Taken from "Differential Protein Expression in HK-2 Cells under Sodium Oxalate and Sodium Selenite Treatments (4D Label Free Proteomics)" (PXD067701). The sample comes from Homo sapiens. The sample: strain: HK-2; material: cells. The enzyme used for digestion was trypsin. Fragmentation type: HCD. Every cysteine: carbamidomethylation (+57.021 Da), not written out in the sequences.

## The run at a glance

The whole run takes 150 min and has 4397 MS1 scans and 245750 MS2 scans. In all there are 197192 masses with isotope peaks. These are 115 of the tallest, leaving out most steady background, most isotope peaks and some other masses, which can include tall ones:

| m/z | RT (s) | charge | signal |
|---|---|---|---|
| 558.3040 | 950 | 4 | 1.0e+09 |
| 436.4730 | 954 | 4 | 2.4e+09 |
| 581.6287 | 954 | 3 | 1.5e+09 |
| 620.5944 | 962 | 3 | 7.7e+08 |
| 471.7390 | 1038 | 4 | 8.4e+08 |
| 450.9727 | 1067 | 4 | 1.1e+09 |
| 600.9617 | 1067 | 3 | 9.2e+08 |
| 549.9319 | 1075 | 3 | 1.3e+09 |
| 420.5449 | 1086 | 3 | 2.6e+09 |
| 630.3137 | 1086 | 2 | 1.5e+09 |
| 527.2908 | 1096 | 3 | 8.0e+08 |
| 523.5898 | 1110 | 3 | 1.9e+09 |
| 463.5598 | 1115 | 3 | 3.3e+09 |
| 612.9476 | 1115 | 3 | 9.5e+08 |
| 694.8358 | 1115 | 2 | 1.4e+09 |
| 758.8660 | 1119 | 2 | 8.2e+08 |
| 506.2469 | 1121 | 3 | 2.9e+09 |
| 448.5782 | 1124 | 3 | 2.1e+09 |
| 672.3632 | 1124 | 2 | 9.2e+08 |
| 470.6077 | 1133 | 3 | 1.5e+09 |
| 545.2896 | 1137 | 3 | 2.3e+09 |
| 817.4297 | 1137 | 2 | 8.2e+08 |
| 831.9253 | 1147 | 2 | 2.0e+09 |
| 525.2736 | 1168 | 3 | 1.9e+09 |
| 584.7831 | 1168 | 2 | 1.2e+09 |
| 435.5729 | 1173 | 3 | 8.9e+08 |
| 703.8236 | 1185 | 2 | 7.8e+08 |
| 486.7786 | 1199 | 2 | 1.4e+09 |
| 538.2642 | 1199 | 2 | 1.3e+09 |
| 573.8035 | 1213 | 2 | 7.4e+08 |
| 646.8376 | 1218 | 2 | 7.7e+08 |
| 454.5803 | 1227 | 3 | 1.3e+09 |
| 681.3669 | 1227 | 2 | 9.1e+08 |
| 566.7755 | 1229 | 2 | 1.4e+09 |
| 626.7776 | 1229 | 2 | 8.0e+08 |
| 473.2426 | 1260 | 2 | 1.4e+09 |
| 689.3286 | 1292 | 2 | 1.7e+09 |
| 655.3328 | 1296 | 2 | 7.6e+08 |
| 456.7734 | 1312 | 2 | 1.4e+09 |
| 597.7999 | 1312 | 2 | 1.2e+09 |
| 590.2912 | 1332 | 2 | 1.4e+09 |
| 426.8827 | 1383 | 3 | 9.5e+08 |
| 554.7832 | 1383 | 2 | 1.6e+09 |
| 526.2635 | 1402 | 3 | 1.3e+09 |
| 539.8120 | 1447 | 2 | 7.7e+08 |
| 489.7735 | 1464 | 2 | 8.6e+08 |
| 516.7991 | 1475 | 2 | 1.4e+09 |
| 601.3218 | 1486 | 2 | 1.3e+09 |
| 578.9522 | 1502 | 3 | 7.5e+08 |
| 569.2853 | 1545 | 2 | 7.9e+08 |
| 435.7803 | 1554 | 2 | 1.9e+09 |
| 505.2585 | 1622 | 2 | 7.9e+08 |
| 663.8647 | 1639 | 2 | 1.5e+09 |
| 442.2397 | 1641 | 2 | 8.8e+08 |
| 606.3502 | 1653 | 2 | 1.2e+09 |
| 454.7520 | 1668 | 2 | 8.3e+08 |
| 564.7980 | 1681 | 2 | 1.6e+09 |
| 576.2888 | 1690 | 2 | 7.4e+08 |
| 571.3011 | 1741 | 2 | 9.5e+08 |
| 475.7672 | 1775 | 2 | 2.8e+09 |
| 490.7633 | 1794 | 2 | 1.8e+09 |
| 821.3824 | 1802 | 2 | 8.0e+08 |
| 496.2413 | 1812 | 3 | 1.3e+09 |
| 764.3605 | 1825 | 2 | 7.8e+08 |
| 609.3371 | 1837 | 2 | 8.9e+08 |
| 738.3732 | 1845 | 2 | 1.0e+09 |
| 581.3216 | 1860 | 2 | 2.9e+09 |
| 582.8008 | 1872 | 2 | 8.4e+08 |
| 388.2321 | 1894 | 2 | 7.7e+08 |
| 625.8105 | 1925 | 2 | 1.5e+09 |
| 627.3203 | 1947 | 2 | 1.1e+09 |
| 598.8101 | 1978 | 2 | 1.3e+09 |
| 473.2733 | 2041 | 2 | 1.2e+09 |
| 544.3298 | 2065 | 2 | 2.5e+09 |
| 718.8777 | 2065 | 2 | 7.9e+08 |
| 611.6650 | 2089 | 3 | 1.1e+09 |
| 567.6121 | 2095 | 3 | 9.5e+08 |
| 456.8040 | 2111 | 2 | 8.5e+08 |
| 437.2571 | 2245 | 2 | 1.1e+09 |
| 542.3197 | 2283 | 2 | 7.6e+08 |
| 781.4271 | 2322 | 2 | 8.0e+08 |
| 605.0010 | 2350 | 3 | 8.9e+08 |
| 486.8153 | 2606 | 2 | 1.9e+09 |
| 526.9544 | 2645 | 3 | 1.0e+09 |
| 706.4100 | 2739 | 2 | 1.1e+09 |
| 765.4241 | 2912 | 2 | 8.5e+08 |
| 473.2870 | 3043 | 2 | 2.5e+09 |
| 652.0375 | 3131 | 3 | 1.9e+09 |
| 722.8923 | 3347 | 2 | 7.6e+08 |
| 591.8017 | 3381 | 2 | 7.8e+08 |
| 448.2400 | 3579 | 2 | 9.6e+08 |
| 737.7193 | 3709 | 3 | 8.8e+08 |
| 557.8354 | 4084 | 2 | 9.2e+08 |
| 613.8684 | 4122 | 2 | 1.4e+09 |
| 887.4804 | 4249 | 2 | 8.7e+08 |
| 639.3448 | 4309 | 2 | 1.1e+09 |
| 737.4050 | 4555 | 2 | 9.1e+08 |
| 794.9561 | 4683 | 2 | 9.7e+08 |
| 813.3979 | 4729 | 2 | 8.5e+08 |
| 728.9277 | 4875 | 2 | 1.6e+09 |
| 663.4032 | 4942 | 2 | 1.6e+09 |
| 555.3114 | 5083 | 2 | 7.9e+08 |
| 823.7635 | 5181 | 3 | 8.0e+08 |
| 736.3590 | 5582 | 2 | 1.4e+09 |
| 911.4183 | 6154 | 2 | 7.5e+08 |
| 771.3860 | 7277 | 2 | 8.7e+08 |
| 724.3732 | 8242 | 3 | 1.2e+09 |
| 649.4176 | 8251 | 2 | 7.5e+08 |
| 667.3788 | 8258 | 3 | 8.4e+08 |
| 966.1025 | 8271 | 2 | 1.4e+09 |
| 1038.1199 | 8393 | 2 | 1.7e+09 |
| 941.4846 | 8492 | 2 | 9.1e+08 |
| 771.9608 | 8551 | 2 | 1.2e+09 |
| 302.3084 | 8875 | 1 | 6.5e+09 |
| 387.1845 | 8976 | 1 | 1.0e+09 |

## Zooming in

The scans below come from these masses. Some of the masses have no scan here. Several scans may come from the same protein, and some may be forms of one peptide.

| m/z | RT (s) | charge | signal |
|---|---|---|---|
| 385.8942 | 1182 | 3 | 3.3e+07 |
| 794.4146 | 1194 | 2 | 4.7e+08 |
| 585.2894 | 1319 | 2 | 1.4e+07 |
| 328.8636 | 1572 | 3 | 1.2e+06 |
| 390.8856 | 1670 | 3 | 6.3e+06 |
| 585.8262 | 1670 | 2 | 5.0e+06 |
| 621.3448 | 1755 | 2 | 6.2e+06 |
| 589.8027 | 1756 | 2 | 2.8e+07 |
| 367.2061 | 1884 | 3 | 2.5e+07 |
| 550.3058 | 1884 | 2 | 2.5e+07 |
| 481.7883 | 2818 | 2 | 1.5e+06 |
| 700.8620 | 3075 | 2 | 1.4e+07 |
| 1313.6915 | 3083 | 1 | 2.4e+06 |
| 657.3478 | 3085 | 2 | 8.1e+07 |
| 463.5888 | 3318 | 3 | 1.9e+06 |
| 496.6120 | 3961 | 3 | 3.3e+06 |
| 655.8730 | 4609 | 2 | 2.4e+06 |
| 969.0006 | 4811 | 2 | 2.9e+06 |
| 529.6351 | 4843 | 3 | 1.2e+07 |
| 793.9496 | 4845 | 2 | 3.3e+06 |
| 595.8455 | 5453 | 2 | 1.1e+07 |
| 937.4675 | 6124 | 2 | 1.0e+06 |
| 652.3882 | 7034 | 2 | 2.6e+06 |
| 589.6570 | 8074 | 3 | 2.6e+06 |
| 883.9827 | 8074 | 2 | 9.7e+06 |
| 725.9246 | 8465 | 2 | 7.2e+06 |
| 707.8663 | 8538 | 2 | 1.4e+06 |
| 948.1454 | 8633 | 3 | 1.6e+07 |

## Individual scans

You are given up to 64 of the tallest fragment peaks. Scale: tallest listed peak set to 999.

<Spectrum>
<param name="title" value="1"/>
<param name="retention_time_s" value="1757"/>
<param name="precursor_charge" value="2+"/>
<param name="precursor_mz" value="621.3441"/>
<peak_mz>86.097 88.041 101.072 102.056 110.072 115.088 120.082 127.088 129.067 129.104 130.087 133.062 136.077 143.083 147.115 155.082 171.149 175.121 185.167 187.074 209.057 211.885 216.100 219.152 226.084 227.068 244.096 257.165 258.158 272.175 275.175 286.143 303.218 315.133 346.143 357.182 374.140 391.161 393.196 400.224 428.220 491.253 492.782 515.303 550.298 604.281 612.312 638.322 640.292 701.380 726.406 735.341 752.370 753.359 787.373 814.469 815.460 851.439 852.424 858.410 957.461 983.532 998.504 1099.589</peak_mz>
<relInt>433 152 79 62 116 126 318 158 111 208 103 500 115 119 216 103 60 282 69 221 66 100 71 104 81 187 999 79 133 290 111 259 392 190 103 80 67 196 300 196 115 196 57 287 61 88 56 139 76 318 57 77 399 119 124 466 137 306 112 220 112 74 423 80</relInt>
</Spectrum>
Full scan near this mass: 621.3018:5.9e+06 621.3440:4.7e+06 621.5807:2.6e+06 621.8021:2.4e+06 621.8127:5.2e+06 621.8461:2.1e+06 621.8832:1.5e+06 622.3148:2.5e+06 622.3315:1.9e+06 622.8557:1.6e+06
Leading candidate: AADGILWPDKR
Reliability: 99%
Interpreted peaks:
ADG internal: 244.10
y6: 814.47
imm. L/I: 86.10
y2: 303.22
y5: 701.38
y4: 515.30
y1: 175.12
DGI internal: 286.14
a5: 400.22
b4: 315.13
imm. D: 88.04
a2: 115.09
b2: 143.08
b5: 428.22
y9: 1099.59
ADGI internal: 357.18
y9++: 550.30
y8++: 492.78

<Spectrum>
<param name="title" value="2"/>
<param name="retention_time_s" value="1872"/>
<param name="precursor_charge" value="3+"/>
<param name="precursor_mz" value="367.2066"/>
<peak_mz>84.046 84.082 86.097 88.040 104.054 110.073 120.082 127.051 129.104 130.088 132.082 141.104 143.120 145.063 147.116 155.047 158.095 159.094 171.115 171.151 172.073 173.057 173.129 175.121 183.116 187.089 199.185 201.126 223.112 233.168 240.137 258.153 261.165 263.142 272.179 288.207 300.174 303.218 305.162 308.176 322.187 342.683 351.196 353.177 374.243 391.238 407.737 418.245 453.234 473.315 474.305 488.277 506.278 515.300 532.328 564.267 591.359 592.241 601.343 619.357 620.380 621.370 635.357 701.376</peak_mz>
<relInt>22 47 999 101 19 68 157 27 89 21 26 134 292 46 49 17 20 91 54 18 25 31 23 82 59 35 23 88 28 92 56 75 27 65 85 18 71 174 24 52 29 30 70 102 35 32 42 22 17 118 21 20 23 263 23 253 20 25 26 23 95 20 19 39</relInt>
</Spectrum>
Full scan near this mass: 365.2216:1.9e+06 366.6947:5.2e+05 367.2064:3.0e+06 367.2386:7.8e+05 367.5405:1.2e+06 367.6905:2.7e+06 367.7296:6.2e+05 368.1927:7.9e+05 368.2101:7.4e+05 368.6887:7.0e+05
Compared with scan 1, this peptide measures about 142.08 Da lighter. Recurring here: that scan's y1, y2, y4 and y5. Moved by the same mass: that scan's b4 to 173.06 (b2 here).
Leading candidate: DGILWPDKR
Reliability: 99%
Interpreted peaks:
imm. L/I: 86.10
GI-CO internal: 143.12
y4: 515.30
y2: 303.22
a1: 88.04
imm. W: 159.09
LW-CO internal: 272.18
y1: 175.12
y4++: 258.15
LW internal: 300.17
y5++: 351.20
GI internal: 171.12
imm. K-NH3: 84.08
a2: 145.06
y6++: 407.74
y5: 701.38
b2: 173.06
y5-NH3++: 342.68
y3: 418.25
y1-NH3: 158.10
b2-H2O: 155.05

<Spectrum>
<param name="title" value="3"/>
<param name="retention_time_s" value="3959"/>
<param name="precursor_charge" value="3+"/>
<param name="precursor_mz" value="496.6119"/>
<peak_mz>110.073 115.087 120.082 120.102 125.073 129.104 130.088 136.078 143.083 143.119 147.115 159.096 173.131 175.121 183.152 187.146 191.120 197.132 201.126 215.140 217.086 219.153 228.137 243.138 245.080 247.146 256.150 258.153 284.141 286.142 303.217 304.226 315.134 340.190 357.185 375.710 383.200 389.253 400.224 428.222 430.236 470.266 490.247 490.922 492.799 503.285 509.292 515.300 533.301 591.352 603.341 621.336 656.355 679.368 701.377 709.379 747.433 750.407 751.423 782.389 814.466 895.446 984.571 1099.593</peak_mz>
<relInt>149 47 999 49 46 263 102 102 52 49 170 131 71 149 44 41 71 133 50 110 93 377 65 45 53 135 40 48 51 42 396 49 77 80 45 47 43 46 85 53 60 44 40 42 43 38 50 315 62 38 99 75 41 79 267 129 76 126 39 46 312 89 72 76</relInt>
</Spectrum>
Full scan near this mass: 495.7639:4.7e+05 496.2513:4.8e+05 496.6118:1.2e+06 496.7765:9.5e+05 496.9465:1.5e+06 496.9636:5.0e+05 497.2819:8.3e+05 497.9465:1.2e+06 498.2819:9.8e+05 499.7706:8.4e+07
Relative to scan 1, this peptide measures about 246.14 Da heavier. Recurring here: that scan's y1, y2, y4, y5, y6 and y9.
Leading candidate: VFAADGILWPDKR
Reliability: 99%
Interpreted peaks:
imm. F: 120.08
y2: 303.22
a2: 219.15
y4: 515.30
y6: 814.47
y5: 701.38
y1: 175.12
b2: 247.15
imm. W: 159.10
AADG internal: 315.13
y9: 1099.59
y11++: 621.34
y8: 984.57
AA internal: 143.08
WP internal: 284.14
y4++: 258.15
AA-CO internal: 115.09
DGI internal: 286.14
b7-H2O: 656.36

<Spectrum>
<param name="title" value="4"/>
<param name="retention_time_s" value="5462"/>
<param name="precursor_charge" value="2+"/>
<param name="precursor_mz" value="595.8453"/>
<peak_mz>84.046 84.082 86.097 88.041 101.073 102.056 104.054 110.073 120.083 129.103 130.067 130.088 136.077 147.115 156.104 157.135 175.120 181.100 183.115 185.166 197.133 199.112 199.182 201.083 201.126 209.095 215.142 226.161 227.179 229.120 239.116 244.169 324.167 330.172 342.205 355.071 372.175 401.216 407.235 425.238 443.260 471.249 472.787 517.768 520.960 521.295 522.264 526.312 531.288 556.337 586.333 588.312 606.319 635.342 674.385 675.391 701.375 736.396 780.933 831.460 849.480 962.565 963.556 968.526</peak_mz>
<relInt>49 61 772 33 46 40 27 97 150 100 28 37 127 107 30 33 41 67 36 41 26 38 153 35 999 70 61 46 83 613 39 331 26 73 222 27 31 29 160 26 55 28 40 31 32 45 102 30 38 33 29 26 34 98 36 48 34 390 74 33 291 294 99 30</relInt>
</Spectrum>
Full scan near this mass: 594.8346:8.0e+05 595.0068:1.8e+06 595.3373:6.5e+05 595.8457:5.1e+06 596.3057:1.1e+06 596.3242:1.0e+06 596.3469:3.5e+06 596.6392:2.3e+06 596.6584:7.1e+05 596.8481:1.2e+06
Leading candidate: DILLTLDYPK
Reliability: 99%
Interpreted peaks:
a2: 201.13
imm. L/I: 86.10
b2: 229.12
y6: 736.40
y2: 244.17
y8: 962.57
y7: 849.48
b3: 342.21
y3: 407.24
IL-CO internal: 199.18
imm. Y: 136.08
y1: 147.12
y4: 522.26
y1-H2O: 129.10
y5: 635.34
IL internal: 227.18
imm. K-NH3: 84.08
LT internal: 215.14
y8-H2O++: 472.79
y1-NH3: 130.09
b5: 556.34
y7-H2O: 831.46
a1: 88.04
y7++: 425.24

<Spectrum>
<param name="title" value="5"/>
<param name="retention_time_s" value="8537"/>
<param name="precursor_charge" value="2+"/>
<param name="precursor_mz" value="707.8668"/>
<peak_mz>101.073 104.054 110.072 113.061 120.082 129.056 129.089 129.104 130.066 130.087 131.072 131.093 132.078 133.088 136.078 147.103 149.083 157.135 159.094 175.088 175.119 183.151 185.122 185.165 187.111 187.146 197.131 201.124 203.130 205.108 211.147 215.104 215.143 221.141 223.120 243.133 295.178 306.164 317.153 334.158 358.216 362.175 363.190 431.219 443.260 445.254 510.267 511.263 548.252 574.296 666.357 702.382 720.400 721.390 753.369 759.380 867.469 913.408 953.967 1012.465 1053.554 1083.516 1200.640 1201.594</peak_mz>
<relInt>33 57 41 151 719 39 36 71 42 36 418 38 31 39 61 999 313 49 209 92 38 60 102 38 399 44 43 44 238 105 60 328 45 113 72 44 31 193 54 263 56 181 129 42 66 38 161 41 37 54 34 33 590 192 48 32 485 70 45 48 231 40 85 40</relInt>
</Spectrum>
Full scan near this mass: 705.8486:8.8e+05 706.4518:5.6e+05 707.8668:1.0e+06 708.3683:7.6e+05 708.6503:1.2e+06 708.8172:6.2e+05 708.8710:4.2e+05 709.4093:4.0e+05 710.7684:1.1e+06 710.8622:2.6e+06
Leading candidate: DVFWFPIFSEK
Reliability: 99%
Interpreted peaks:
imm. F: 120.08
y6: 720.40
y7: 867.47
a2: 187.11
b2: 215.10
y8: 1053.55
imm. W: 159.09
b3: 362.18
y4: 510.27
y3: 363.19
y1-H2O: 129.10
FPI internal: 358.22
PIFSE internal: 574.30
b4: 548.25
y1-NH3: 130.09
y6-H2O: 702.38

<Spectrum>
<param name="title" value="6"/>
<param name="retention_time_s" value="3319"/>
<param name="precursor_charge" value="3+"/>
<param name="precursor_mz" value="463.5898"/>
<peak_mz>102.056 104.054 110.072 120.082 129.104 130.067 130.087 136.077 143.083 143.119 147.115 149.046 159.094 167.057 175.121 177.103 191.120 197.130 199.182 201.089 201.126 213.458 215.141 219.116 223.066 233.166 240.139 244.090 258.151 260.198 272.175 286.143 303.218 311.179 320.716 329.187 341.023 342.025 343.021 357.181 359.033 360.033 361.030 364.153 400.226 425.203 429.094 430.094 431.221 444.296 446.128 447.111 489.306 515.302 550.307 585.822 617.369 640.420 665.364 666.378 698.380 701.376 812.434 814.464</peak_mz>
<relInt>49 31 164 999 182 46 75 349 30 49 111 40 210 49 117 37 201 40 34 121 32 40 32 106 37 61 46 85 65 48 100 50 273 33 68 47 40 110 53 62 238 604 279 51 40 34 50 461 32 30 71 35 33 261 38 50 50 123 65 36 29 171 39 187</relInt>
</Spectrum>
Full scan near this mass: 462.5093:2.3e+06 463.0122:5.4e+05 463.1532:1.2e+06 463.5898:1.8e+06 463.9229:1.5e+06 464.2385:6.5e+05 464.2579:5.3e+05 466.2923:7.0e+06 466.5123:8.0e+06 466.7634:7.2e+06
Compared with scan 3, this peptide measures about 99.07 Da lighter. Shared peaks include that scan's y1, y2, y4, y4++, y5 and y6.
Leading candidate: FAADGILWPDKR
Reliability: 99%
Interpreted peaks:
imm. F: 120.08
y2: 303.22
y4: 515.30
imm. W: 159.09
a2: 191.12
y6: 814.46
y5: 701.38
y1: 175.12
b2: 219.12
y4++: 258.15
ADGI internal: 357.18
y10++: 585.82
DGI internal: 286.14
y9++: 550.31

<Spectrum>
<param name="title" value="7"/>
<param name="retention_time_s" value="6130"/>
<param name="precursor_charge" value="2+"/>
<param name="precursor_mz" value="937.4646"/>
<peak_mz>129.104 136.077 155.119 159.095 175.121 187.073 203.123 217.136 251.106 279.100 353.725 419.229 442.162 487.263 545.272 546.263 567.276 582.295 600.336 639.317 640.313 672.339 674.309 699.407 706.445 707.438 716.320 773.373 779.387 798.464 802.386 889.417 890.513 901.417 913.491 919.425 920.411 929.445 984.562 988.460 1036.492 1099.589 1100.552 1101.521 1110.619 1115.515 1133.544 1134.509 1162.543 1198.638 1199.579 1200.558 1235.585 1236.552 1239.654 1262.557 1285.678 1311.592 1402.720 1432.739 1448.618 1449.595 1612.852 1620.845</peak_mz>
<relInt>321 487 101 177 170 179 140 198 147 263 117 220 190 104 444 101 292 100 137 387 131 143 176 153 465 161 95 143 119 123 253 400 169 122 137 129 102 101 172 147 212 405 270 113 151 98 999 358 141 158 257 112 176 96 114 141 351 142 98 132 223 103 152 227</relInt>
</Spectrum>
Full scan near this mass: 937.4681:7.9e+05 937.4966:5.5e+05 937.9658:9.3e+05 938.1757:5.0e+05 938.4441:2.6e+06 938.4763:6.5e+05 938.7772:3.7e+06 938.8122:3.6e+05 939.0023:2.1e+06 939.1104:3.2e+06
Leading candidate: DYYFSVDADVVLTNPR
Reliability: 99%
Interpreted peaks:
imm. Y: 136.08
y10: 1099.59
y12: 1285.68
b2: 279.10
b3: 442.16
y9: 984.56
y1: 175.12
y11: 1198.64
y6: 699.41
a2: 251.11
y5: 600.34
y13: 1432.74
y4: 487.26

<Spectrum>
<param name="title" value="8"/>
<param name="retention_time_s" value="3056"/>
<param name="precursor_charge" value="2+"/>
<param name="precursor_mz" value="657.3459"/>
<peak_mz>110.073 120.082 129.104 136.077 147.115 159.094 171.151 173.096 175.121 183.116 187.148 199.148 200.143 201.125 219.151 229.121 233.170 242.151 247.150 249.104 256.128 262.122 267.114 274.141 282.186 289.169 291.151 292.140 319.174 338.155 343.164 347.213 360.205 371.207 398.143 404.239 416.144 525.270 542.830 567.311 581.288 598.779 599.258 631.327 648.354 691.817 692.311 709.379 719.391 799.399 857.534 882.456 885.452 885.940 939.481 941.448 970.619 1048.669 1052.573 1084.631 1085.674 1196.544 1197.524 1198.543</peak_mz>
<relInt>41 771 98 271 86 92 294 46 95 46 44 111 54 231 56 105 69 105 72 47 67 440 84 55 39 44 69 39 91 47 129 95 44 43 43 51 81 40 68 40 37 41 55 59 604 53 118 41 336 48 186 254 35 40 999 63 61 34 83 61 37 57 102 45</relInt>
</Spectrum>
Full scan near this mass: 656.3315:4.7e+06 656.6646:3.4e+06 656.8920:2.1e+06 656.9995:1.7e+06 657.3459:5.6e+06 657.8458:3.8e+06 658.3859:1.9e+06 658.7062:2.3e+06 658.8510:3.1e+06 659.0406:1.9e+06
Leading candidate: GGFIGYAPYVNR
Reliability: 99%
Interpreted peaks:
y8: 939.48
imm. F: 120.08
y5: 648.35
b3: 262.12
y6: 719.39
imm. Y: 136.08
y7: 882.46
y1: 175.12
y9: 1052.57
y5-NH3: 631.33
y2: 289.17
y3-NH3: 371.21

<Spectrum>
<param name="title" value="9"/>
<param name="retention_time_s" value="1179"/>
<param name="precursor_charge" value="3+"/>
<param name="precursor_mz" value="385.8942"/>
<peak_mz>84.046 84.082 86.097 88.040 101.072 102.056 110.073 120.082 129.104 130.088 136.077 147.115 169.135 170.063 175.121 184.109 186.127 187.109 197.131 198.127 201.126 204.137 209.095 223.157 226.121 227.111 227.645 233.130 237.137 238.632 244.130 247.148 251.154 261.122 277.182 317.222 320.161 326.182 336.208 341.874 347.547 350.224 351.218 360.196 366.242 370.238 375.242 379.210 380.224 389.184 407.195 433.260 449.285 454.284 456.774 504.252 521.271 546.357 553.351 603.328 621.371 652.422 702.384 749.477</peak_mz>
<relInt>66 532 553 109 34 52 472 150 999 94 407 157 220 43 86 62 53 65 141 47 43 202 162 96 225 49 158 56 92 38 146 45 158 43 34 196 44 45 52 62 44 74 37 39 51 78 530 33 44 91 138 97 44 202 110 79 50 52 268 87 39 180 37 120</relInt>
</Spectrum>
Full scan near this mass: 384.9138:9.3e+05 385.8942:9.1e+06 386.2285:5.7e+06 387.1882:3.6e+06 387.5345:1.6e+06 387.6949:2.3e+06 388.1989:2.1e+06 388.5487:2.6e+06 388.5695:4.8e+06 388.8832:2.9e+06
Leading candidate: DKYPVVHIGK
Reliability: 99%
Interpreted peaks:
y1-H2O: 129.10
imm. L/I: 86.10
imm. K-NH3: 84.08
y7++: 375.24
imm. H: 110.07
imm. Y: 136.08
y5: 553.35
b2-H2O: 226.12
PV-CO internal: 169.14
y4: 454.28
y2: 204.14
y3: 317.22
y6: 652.42
HI internal: 251.15
y4++: 227.65
y1: 147.12
b2: 244.13
PV internal: 197.13
b3: 407.20
y7: 749.48
y8++: 456.77
a1: 88.04
PVVH internal: 433.26
HI-CO internal: 223.16
y1-NH3: 130.09
VH internal: 237.14
b3-H2O: 389.18
b4: 504.25
VHI internal: 350.22
y2-NH3: 187.11
y2-H2O: 186.13
VVH internal: 336.21
YPV internal: 360.20
b6: 702.38
y5++: 277.18

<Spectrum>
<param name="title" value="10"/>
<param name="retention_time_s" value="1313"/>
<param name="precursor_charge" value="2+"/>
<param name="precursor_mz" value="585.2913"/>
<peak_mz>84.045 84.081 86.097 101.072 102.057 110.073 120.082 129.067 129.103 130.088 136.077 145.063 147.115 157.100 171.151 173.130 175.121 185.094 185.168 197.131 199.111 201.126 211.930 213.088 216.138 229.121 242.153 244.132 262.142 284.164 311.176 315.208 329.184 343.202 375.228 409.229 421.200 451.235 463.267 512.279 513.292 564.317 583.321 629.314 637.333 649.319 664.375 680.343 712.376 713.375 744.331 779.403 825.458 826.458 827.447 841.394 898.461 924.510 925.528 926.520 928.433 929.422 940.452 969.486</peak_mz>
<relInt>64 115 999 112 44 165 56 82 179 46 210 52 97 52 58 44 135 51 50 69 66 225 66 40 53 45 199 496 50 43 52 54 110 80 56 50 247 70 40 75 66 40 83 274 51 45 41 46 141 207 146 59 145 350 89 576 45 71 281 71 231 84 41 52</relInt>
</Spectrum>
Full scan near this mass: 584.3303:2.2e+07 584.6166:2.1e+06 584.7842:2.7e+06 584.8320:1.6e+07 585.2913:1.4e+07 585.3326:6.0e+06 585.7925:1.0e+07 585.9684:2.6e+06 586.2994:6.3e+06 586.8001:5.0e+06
Leading candidate: GALSPDGYYAR
Reliability: 99%
Interpreted peaks:
imm. L/I: 86.10
y7: 841.39
y5: 629.31
y7++: 421.20
y8: 928.43
LS internal: 201.13
imm. Y: 136.08
b3: 242.15
y6: 744.33
y1: 175.12
a2: 101.07
b4: 329.18
b2: 129.07
b4-H2O: 311.18
SP-CO internal: 157.10
SP internal: 185.09
y3: 409.23
LS-CO internal: 173.13
PD internal: 213.09

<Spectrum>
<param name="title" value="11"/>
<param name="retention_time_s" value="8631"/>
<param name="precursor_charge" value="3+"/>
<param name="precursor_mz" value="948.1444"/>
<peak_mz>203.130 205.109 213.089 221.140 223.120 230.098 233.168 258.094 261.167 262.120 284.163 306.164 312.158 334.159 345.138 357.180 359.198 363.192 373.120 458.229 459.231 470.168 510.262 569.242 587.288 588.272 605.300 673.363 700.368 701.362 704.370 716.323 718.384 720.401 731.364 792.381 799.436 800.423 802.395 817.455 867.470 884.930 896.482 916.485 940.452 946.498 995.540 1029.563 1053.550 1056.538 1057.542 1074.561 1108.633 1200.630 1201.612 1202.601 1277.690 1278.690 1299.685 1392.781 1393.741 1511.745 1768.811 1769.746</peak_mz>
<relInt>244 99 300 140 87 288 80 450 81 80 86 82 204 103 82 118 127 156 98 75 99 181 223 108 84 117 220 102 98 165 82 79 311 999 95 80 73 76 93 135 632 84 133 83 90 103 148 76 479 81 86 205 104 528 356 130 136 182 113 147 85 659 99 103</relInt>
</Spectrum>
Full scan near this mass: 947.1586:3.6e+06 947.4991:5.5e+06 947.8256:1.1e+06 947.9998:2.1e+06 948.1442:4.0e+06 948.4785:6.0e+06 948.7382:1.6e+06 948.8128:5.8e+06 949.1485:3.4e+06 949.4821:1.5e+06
Compared with scan 5, this peptide measures about 1427.69 Da heavier. Shared peaks include that scan's y3, y4, y6, y7 and y8.
Leading candidate: IFTENIVEQPCPDVFWFPIFSEK
Reliability: 99%
Interpreted peaks:
y6: 720.40
y7: 867.47
y9: 1200.63
y8: 1053.55
PC internal: 258.09
b6: 718.38
PD internal: 213.09
PC-CO internal: 230.10
y4: 510.26
b5: 605.30
b9: 1074.56
PDV internal: 312.16
b6-NH3: 701.36
y3: 363.19
b7: 817.46
ENI internal: 357.18
b5-NH3: 588.27
y10: 1299.69
PCPDV internal: 569.24
b8: 946.50
FW internal: 334.16
PDVF internal: 459.23
CPD internal: 373.12
b6-H2O: 700.37
y15-NH3++: 940.45
b9-NH3: 1057.54
y14++: 884.93
b5-H2O: 587.29
FW-CO internal: 306.16
b9-H2O: 1056.54
PDVFWF internal: 792.38
a2: 233.17
b7-NH3: 800.42
TENI internal: 458.23
b7-H2O: 799.44

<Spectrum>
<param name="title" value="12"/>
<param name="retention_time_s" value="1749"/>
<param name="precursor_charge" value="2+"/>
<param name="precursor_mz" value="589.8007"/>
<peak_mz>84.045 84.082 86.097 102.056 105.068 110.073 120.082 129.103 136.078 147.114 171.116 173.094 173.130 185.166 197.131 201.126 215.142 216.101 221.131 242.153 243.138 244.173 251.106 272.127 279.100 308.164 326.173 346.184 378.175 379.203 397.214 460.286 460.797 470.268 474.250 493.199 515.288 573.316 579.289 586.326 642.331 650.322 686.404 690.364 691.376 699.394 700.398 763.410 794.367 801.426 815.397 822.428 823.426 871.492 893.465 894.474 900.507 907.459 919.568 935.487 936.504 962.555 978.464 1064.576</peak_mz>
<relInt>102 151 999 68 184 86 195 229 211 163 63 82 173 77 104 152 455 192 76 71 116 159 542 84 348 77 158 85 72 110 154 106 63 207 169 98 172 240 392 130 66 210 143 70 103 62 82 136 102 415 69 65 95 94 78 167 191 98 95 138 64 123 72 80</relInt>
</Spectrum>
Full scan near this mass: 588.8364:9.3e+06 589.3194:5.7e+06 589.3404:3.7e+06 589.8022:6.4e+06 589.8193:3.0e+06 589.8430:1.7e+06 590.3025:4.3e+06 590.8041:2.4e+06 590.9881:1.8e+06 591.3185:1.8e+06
Leading candidate: DYVDIVQGNR
Reliability: 99%
Interpreted peaks:
imm. L/I: 86.10
a2: 251.11
y7: 801.43
b2: 279.10
y5: 573.32
imm. Y: 136.08
y8: 900.51
y4: 474.25
y6: 686.40
imm. Q-NH3: 84.05
b4: 493.20
y3: 346.18
b3: 378.18
b7-H2O: 815.40

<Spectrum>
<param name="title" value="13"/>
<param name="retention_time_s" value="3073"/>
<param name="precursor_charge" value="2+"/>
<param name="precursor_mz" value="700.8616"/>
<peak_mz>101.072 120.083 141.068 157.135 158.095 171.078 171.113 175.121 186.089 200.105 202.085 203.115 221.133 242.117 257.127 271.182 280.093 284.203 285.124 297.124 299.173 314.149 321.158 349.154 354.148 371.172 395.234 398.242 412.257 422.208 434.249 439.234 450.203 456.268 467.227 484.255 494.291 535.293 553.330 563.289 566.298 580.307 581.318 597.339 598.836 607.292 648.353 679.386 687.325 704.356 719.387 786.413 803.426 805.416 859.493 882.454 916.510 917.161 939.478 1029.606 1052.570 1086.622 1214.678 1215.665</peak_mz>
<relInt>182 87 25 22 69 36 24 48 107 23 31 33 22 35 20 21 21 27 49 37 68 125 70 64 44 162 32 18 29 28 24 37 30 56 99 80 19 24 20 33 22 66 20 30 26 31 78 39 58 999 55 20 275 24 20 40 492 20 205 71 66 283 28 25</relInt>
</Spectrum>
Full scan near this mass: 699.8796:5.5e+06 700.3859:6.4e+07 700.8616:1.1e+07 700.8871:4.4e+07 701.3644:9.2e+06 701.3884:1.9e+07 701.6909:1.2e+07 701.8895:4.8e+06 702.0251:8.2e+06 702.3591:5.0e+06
Against scan 8, this peptide measures about 87.03 Da heavier. Recurring here: that scan's y1, y5, y6, y7, y8 and y9. Shifted by that mass: scan 8's b3 to 349.15 (b4 here).
Leading candidate: SGGFIGYAPYVNR
Reliability: 90%
Interpreted peaks:
y8: 939.48
imm. F: 120.08
y5: 648.35
a4: 321.16
y1-NH3: 158.10
y9: 1052.57
b4: 349.15
y6: 719.39
y1: 175.12
y7: 882.45
b3: 202.09

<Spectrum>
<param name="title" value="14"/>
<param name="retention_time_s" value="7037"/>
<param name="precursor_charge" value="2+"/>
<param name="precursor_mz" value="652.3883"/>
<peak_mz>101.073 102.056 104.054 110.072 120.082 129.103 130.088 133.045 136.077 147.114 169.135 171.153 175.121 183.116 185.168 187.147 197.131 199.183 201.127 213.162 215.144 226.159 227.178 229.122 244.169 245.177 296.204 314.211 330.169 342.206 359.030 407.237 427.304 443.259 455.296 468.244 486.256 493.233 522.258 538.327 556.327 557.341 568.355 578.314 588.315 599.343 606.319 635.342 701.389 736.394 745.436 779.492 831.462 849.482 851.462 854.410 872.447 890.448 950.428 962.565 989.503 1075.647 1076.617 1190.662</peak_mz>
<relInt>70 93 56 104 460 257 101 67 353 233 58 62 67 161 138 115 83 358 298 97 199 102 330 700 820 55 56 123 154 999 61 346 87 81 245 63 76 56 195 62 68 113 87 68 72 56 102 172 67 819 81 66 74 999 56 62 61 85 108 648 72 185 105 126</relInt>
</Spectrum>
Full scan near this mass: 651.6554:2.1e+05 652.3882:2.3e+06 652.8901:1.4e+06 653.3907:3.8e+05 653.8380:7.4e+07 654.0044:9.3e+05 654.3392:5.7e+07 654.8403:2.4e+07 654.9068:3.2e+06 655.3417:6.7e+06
Compared with scan 4, this peptide measures about 113.09 Da heavier. The peaks in common include scan 4's y1, y2, y3, y4, y5, y6, y7 and y8. Shifted by that mass: scan 4's b2 to 342.21 (b3 here), b3 to 455.30 (b4 here).
Leading candidate: LDILLTLDYPK
Reliability: 99%
Interpreted peaks:
y7: 849.48
b3: 342.21
y2: 244.17
y6: 736.39
b2: 229.12
y8: 962.57
IL-CO internal: 199.18
imm. Y: 136.08
y3: 407.24
IL internal: 227.18
a2: 201.13
y1-H2O: 129.10
b4: 455.30
y1: 147.11
y4: 522.26
y9: 1075.65
y5: 635.34
TLD internal: 330.17
y10: 1190.66
a3: 314.21
y2-H2O: 226.16
y1-NH3: 130.09
y7-H2O: 831.46
y9++: 538.33
TLDY internal: 493.23

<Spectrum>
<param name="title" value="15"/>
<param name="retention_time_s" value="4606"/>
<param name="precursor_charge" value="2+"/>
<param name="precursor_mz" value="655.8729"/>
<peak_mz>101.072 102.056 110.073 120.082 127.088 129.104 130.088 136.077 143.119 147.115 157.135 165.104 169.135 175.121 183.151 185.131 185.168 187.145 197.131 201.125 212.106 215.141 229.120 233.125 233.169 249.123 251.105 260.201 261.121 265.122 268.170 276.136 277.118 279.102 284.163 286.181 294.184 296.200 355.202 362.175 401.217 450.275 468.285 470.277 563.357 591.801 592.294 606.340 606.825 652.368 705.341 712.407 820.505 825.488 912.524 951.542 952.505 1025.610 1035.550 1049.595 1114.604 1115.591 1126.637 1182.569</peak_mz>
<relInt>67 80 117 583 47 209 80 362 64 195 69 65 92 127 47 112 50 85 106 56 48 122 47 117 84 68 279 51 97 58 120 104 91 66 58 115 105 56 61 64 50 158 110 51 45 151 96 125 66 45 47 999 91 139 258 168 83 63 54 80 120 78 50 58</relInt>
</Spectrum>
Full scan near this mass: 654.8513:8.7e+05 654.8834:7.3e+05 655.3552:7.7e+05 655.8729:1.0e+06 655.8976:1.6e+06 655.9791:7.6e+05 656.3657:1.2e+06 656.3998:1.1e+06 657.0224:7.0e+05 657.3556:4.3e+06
Leading candidate: VPYMANVYLIK
Reliability: 99%
Interpreted peaks:
imm. Y: 136.08
y1-H2O: 129.10
y1: 147.12
y8: 951.54
y10++: 606.34
y9: 1114.60
b2: 197.13
a2: 169.14
y7: 820.51
y1-NH3: 130.09
y2: 260.20

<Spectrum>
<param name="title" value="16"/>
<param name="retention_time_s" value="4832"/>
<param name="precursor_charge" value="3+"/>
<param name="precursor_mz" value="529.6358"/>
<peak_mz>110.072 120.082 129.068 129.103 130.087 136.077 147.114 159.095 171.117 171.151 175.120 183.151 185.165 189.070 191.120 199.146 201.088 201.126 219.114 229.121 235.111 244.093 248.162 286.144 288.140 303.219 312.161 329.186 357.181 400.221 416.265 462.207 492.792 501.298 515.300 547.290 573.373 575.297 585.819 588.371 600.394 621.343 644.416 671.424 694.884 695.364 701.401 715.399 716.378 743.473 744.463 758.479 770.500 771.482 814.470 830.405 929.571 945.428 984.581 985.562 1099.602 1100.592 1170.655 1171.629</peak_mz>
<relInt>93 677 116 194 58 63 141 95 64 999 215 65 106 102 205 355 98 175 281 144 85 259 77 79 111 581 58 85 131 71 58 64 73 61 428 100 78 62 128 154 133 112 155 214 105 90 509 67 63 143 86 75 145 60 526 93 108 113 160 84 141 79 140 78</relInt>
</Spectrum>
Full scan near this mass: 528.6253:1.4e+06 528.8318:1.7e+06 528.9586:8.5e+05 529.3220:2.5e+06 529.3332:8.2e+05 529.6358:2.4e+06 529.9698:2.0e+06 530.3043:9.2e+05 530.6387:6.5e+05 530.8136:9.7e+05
Against scan 3, this peptide measures about 99.07 Da heavier. The peaks in common include scan 3's y1, y2, y4, y6, y8, y9 and y11++.
Leading candidate: VVFAADGILWPDKR
Reliability: 99%
Interpreted peaks:
a2: 171.15
imm. F: 120.08
y2: 303.22
y6: 814.47
y4: 515.30
b2: 199.15
FA internal: 219.11
y1: 175.12
FA-CO internal: 191.12
y8: 984.58
y9: 1099.60
y10: 1170.66
ADGI internal: 357.18
y10++: 585.82
y11++: 621.34
y12++: 694.88
imm. W: 159.10
DGI internal: 286.14
y8++: 492.79

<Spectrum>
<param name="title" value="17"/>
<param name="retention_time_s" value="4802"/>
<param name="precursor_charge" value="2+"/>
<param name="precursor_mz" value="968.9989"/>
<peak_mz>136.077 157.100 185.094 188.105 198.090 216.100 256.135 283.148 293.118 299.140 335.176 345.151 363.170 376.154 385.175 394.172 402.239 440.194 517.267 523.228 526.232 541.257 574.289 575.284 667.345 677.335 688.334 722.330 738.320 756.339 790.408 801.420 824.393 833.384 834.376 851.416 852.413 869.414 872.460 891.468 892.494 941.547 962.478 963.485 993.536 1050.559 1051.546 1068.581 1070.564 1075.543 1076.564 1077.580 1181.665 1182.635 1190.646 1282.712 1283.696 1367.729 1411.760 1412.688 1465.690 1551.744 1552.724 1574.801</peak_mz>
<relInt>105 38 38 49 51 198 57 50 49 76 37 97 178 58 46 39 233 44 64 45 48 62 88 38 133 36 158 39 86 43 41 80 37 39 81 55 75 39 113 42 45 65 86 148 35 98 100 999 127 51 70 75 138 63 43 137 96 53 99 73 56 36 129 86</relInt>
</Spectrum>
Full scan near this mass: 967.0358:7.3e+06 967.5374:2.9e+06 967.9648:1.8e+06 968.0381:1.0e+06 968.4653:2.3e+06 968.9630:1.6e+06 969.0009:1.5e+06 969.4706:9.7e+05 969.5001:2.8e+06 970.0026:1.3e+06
Leading candidate: NTFYETLPVAINGN[Deamidated]GPTK
Reliability: 99%
Interpreted peaks:
y11: 1068.58
y4: 402.24
b2: 216.10
b3: 363.17
y7: 688.33
y12: 1181.67
y13: 1282.71
y9: 872.46
imm. Y: 136.08
y11-NH3: 1051.55
y14: 1411.76
y6: 574.29
b6-H2O: 738.32
y8: 801.42
y5: 517.27
b2-H2O: 198.09
a2: 188.11
YE internal: 293.12
b4: 526.23
b7: 869.41
a3: 335.18

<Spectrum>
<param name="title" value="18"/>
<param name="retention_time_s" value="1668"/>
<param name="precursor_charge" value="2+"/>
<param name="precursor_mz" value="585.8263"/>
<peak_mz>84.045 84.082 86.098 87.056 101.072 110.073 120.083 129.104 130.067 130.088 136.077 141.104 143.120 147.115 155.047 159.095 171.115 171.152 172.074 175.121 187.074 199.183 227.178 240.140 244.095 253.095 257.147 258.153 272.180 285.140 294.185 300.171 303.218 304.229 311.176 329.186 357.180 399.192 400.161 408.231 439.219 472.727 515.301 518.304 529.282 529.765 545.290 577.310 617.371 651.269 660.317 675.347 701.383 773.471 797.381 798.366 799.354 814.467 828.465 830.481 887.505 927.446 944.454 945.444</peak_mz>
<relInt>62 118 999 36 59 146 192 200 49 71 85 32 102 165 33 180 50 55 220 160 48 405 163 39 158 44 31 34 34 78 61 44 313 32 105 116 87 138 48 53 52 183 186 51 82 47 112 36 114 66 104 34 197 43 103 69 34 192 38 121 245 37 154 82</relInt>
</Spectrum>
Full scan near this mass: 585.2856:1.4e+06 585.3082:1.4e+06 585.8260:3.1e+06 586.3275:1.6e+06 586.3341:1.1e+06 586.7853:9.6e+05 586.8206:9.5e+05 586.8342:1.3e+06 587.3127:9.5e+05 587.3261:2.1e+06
Against scan 1, the neutral mass is about 71.04 Da lighter. The peaks in common include scan 1's y1, y2, y4, y5 and y6. Shifted by that mass: that scan's b4 to 244.10 (b3 here), b5 to 357.18 (b4 here).
Leading candidate: ADGILWPDKR
Reliability: 99%
Interpreted peaks:
imm. L/I: 86.10
y2: 303.22
y5: 701.38
y6: 814.47
y4: 515.30
imm. W: 159.10
y1: 175.12
b3: 244.10
imm. K-NH3: 84.08
a4: 329.19
b4: 357.18
b2: 187.07
precursor-NH3++: 577.31

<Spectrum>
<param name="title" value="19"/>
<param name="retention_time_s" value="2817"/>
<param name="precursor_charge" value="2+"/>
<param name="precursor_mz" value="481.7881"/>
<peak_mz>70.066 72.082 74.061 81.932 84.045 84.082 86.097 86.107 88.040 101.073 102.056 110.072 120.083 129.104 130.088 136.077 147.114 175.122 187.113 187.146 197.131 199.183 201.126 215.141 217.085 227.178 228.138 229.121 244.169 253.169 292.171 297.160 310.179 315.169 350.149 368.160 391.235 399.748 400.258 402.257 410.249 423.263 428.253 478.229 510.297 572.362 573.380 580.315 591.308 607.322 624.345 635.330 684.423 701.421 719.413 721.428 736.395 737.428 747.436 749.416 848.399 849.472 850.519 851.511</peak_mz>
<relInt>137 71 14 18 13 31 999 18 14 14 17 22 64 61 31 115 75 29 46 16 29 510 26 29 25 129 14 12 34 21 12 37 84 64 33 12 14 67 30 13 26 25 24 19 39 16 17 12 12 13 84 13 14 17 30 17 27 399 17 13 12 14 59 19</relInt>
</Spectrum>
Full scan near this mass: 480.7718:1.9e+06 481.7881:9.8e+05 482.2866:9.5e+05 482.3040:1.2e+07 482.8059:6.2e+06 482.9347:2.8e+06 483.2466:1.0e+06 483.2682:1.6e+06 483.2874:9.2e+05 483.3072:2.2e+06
Against scan 4, this peptide measures about 228.11 Da lighter. Shared peaks include that scan's y1, y2, y6 and y7.
Leading candidate: LLTLDYPK
Reliability: 55%
Interpreted peaks:
imm. L/I: 86.10
a2: 199.18
imm. P: 70.07
b2: 227.18
imm. Y: 136.08
y1: 147.11
y1-H2O: 129.10
y2: 244.17
imm. K-NH3: 84.08
y1-NH3: 130.09
LT internal: 215.14
LT-H2O internal: 197.13
y6: 736.40
LD-CO internal: 201.13
LT-CO internal: 187.15
imm. T: 74.06
imm. D: 88.04
y7: 849.47
LD internal: 229.12

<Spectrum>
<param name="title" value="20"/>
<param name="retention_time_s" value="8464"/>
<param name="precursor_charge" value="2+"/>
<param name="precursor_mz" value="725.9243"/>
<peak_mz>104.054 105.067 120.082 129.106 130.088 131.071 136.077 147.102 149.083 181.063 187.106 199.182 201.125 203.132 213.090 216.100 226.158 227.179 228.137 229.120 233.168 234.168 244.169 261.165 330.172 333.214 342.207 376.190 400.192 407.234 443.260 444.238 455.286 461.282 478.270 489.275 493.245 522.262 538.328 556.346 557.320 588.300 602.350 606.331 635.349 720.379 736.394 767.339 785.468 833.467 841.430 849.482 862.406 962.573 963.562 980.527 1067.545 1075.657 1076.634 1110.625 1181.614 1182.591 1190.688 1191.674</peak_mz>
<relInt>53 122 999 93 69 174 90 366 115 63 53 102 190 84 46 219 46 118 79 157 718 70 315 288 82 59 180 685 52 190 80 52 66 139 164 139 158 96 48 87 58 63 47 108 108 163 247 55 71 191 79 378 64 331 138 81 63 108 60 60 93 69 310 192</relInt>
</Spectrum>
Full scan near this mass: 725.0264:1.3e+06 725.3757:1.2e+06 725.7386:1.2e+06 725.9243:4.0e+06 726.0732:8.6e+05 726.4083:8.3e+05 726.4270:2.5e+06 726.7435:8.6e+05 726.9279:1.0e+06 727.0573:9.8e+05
Compared with scan 14, this peptide measures about 147.07 Da heavier. Shared peaks include that scan's y4, y5, y6, y7, y8, y9, y9++ and y10. Moved by the same mass: scan 14's b2 to 376.19 (b3 here), b3 to 489.28 (b4 here).
Leading candidate: FLDILLTLDYPK
Reliability: 99%
Interpreted peaks:
imm. F: 120.08
a2: 233.17
b3: 376.19
y7: 849.48
y8: 962.57
y2: 244.17
y10: 1190.69
b2: 261.17
y6: 736.39
y3: 407.23
LD-CO internal: 201.13
LDI internal: 342.21
LD internal: 229.12
a4: 461.28
b4: 489.28
IL internal: 227.18
y5: 635.35
y9: 1075.66
IL-CO internal: 199.18
y4: 522.26
imm. Y: 136.08
TLD internal: 330.17
y1-NH3: 130.09
y9++: 538.33
b5: 602.35
y2-H2O: 226.16

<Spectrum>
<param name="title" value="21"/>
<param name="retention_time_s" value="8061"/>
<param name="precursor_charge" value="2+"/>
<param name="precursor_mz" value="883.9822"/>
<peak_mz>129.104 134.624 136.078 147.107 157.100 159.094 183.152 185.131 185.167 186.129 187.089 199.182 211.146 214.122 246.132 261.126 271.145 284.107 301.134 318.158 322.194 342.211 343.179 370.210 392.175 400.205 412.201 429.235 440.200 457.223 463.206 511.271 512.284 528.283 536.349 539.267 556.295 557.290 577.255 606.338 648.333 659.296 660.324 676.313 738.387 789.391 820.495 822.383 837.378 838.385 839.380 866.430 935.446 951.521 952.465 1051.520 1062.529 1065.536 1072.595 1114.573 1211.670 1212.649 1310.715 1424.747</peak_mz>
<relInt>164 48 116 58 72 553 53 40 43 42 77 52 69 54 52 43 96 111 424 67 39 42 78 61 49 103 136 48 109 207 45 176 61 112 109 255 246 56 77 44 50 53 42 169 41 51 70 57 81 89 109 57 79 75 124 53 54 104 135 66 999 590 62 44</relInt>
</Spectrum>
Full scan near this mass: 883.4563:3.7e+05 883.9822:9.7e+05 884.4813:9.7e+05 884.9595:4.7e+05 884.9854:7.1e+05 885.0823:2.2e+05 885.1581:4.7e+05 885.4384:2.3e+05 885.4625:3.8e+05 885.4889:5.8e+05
Against scan 15, this peptide measures about 456.22 Da heavier. The peaks in common include scan 15's y7, y8 and y10++.
Leading candidate: GVWNVPYMANVYLIK
Reliability: 99%
Interpreted peaks:
y10: 1211.67
imm. W: 159.09
WN internal: 301.13
b5-NH3: 539.27
b5: 556.30
b4: 457.22
PYMANV internal: 676.31
a2: 129.10
imm. Y: 136.08
y4: 536.35
b4-NH3: 440.20
b3: 343.18
y8: 951.52
b2: 157.10
y7: 820.50
y11: 1310.72
NV internal: 214.12
PYMA internal: 463.21
y10++: 606.34
y12: 1424.75
PY internal: 261.13

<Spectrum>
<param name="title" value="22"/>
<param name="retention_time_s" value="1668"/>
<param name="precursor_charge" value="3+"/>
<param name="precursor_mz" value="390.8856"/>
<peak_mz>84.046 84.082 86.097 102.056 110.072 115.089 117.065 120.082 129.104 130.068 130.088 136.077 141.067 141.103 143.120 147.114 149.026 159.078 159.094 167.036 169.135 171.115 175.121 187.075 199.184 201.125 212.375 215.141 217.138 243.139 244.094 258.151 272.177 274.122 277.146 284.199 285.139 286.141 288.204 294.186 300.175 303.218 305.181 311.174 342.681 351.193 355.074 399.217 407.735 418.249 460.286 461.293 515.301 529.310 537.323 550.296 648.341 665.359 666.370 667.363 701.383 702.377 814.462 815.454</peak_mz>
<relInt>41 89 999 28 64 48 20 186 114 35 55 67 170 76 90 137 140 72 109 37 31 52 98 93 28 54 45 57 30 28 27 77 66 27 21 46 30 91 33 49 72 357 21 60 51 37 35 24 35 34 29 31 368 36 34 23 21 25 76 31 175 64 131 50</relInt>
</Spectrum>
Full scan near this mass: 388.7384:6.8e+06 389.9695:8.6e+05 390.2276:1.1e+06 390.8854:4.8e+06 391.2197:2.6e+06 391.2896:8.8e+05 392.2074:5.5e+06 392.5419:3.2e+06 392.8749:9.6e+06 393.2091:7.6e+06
The same neutral mass as scan 18, in a different charge state and at about the same time. The peaks in common include scan 18's b2, b3, y1, y2, y4, y5 and y6.
Leading candidate: ADGILWPDKR
Reliability: 99%
Interpreted peaks:
imm. L/I: 86.10
y4: 515.30
y2: 303.22
y5: 701.38
y6: 814.46
imm. W: 159.09
y1: 175.12
b2: 187.08
DGI internal: 286.14
GI-CO internal: 143.12
imm. K-NH3: 84.08
y4++: 258.15
a2: 159.08
LW internal: 300.18
LW-CO internal: 272.18
GI internal: 171.12
y5-NH3++: 342.68
GIL internal: 284.20
y5++: 351.19
y6++: 407.74
y3: 418.25
b3: 244.09
y6-NH3++: 399.22
y9++: 550.30

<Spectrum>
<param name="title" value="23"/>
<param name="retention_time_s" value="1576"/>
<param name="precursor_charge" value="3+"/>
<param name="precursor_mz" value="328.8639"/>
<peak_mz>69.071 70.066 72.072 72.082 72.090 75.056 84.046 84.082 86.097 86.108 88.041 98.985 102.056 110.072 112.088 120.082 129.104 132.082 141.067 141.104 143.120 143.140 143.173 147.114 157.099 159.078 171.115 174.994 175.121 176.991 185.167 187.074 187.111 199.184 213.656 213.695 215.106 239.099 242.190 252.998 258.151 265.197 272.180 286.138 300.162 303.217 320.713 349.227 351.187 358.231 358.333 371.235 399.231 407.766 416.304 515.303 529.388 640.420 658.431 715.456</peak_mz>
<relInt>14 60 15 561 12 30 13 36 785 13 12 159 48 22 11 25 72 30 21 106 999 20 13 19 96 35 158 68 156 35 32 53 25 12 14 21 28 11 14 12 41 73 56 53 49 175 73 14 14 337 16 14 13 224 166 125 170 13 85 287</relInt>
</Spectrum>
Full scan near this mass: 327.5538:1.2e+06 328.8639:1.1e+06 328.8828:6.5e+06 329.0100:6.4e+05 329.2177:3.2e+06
Relative to scan 2, this peptide measures about 115.03 Da lighter. The peaks in common include that scan's y1, y2, y4, y4++ and y5++.
Leading candidate: GILWPDKR
Reliability: 60%
Interpreted peaks:
a2: 143.12
imm. L/I: 86.10
y2: 303.22
b2: 171.12
y1: 175.12
y4: 515.30
imm. P: 70.07
y4++: 258.15
imm. K-NH3: 84.08
y5++: 351.19
y6-NH3++: 399.23
imm. D: 88.04
imm. R-NH3: 112.09

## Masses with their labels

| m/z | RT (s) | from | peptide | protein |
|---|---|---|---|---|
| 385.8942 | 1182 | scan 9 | DKYPVVHIGK | PLOD2 |
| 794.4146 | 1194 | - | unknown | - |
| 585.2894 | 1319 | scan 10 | GALSPDGYYAR | PLOD2 |
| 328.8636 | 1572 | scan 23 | GILWPDKR (uncertain) | PLOD2, if the peptide is right |
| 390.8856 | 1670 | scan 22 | ADGILWPDKR | PLOD2 |
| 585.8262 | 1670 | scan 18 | ADGILWPDKR | PLOD2 |
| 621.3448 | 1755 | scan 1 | AADGILWPDKR | PLOD2 |
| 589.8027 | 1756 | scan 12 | DYVDIVQGNR | PLOD2 |
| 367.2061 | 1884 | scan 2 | DGILWPDKR | PLOD2 |
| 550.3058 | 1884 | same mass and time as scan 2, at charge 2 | DGILWPDKR | PLOD2 |
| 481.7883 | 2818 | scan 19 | LLTLDYPK (uncertain) | PLOD2, if the peptide is right |
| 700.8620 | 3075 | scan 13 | SGGFIGYAPYVNR | PLOD2 |
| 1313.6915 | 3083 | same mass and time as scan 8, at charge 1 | GGFIGYAPYVNR | PLOD2 |
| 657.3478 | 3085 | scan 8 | GGFIGYAPYVNR | PLOD2 |
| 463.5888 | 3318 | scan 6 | FAADGILWPDKR | PLOD2 |
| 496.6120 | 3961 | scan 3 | VFAADGILWPDKR | PLOD2 |
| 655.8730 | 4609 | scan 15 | VPYMANVYLIK | PLOD2 |
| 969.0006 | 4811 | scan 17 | NTFYETLPVAINGN[Deamidated]GPTK | PLOD2 |
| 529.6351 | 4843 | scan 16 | VVFAADGILWPDKR | PLOD2 |
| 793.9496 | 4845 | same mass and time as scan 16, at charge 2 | VVFAADGILWPDKR | PLOD2 |
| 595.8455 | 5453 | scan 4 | DILLTLDYPK | PLOD2 |
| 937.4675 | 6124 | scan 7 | DYYFSVDADVVLTNPR | PLOD2 |
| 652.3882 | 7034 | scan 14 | LDILLTLDYPK | PLOD2 |
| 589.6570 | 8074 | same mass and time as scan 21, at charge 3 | GVWNVPYMANVYLIK | PLOD2 |
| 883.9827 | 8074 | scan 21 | GVWNVPYMANVYLIK | PLOD2 |
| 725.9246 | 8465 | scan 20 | FLDILLTLDYPK | PLOD2 |
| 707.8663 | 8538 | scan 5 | DVFWFPIFSEK | PLOD2 |
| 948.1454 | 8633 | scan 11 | IFTENIVEQPCPDVFWFPIFSEK | PLOD2 |

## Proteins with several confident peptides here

- Scans 1, 2, 3, 4, 5, 6, 7, 8, 9, 10, 11, 12, 13, 14, 15, 16, 17, 18, 20, 21 and 22: 20 peptides of Procollagen-lysine,2-oxoglutarate 5-dioxygenase 2 (PLOD2, O00469). These scans cover residues 136-149, 152-161, 166-178, 242-259, 314-325, 386-401, 430-440, 443-452, 454-468 and 552-574 of its 737 residues. Scans 19 and 23 may belong here too.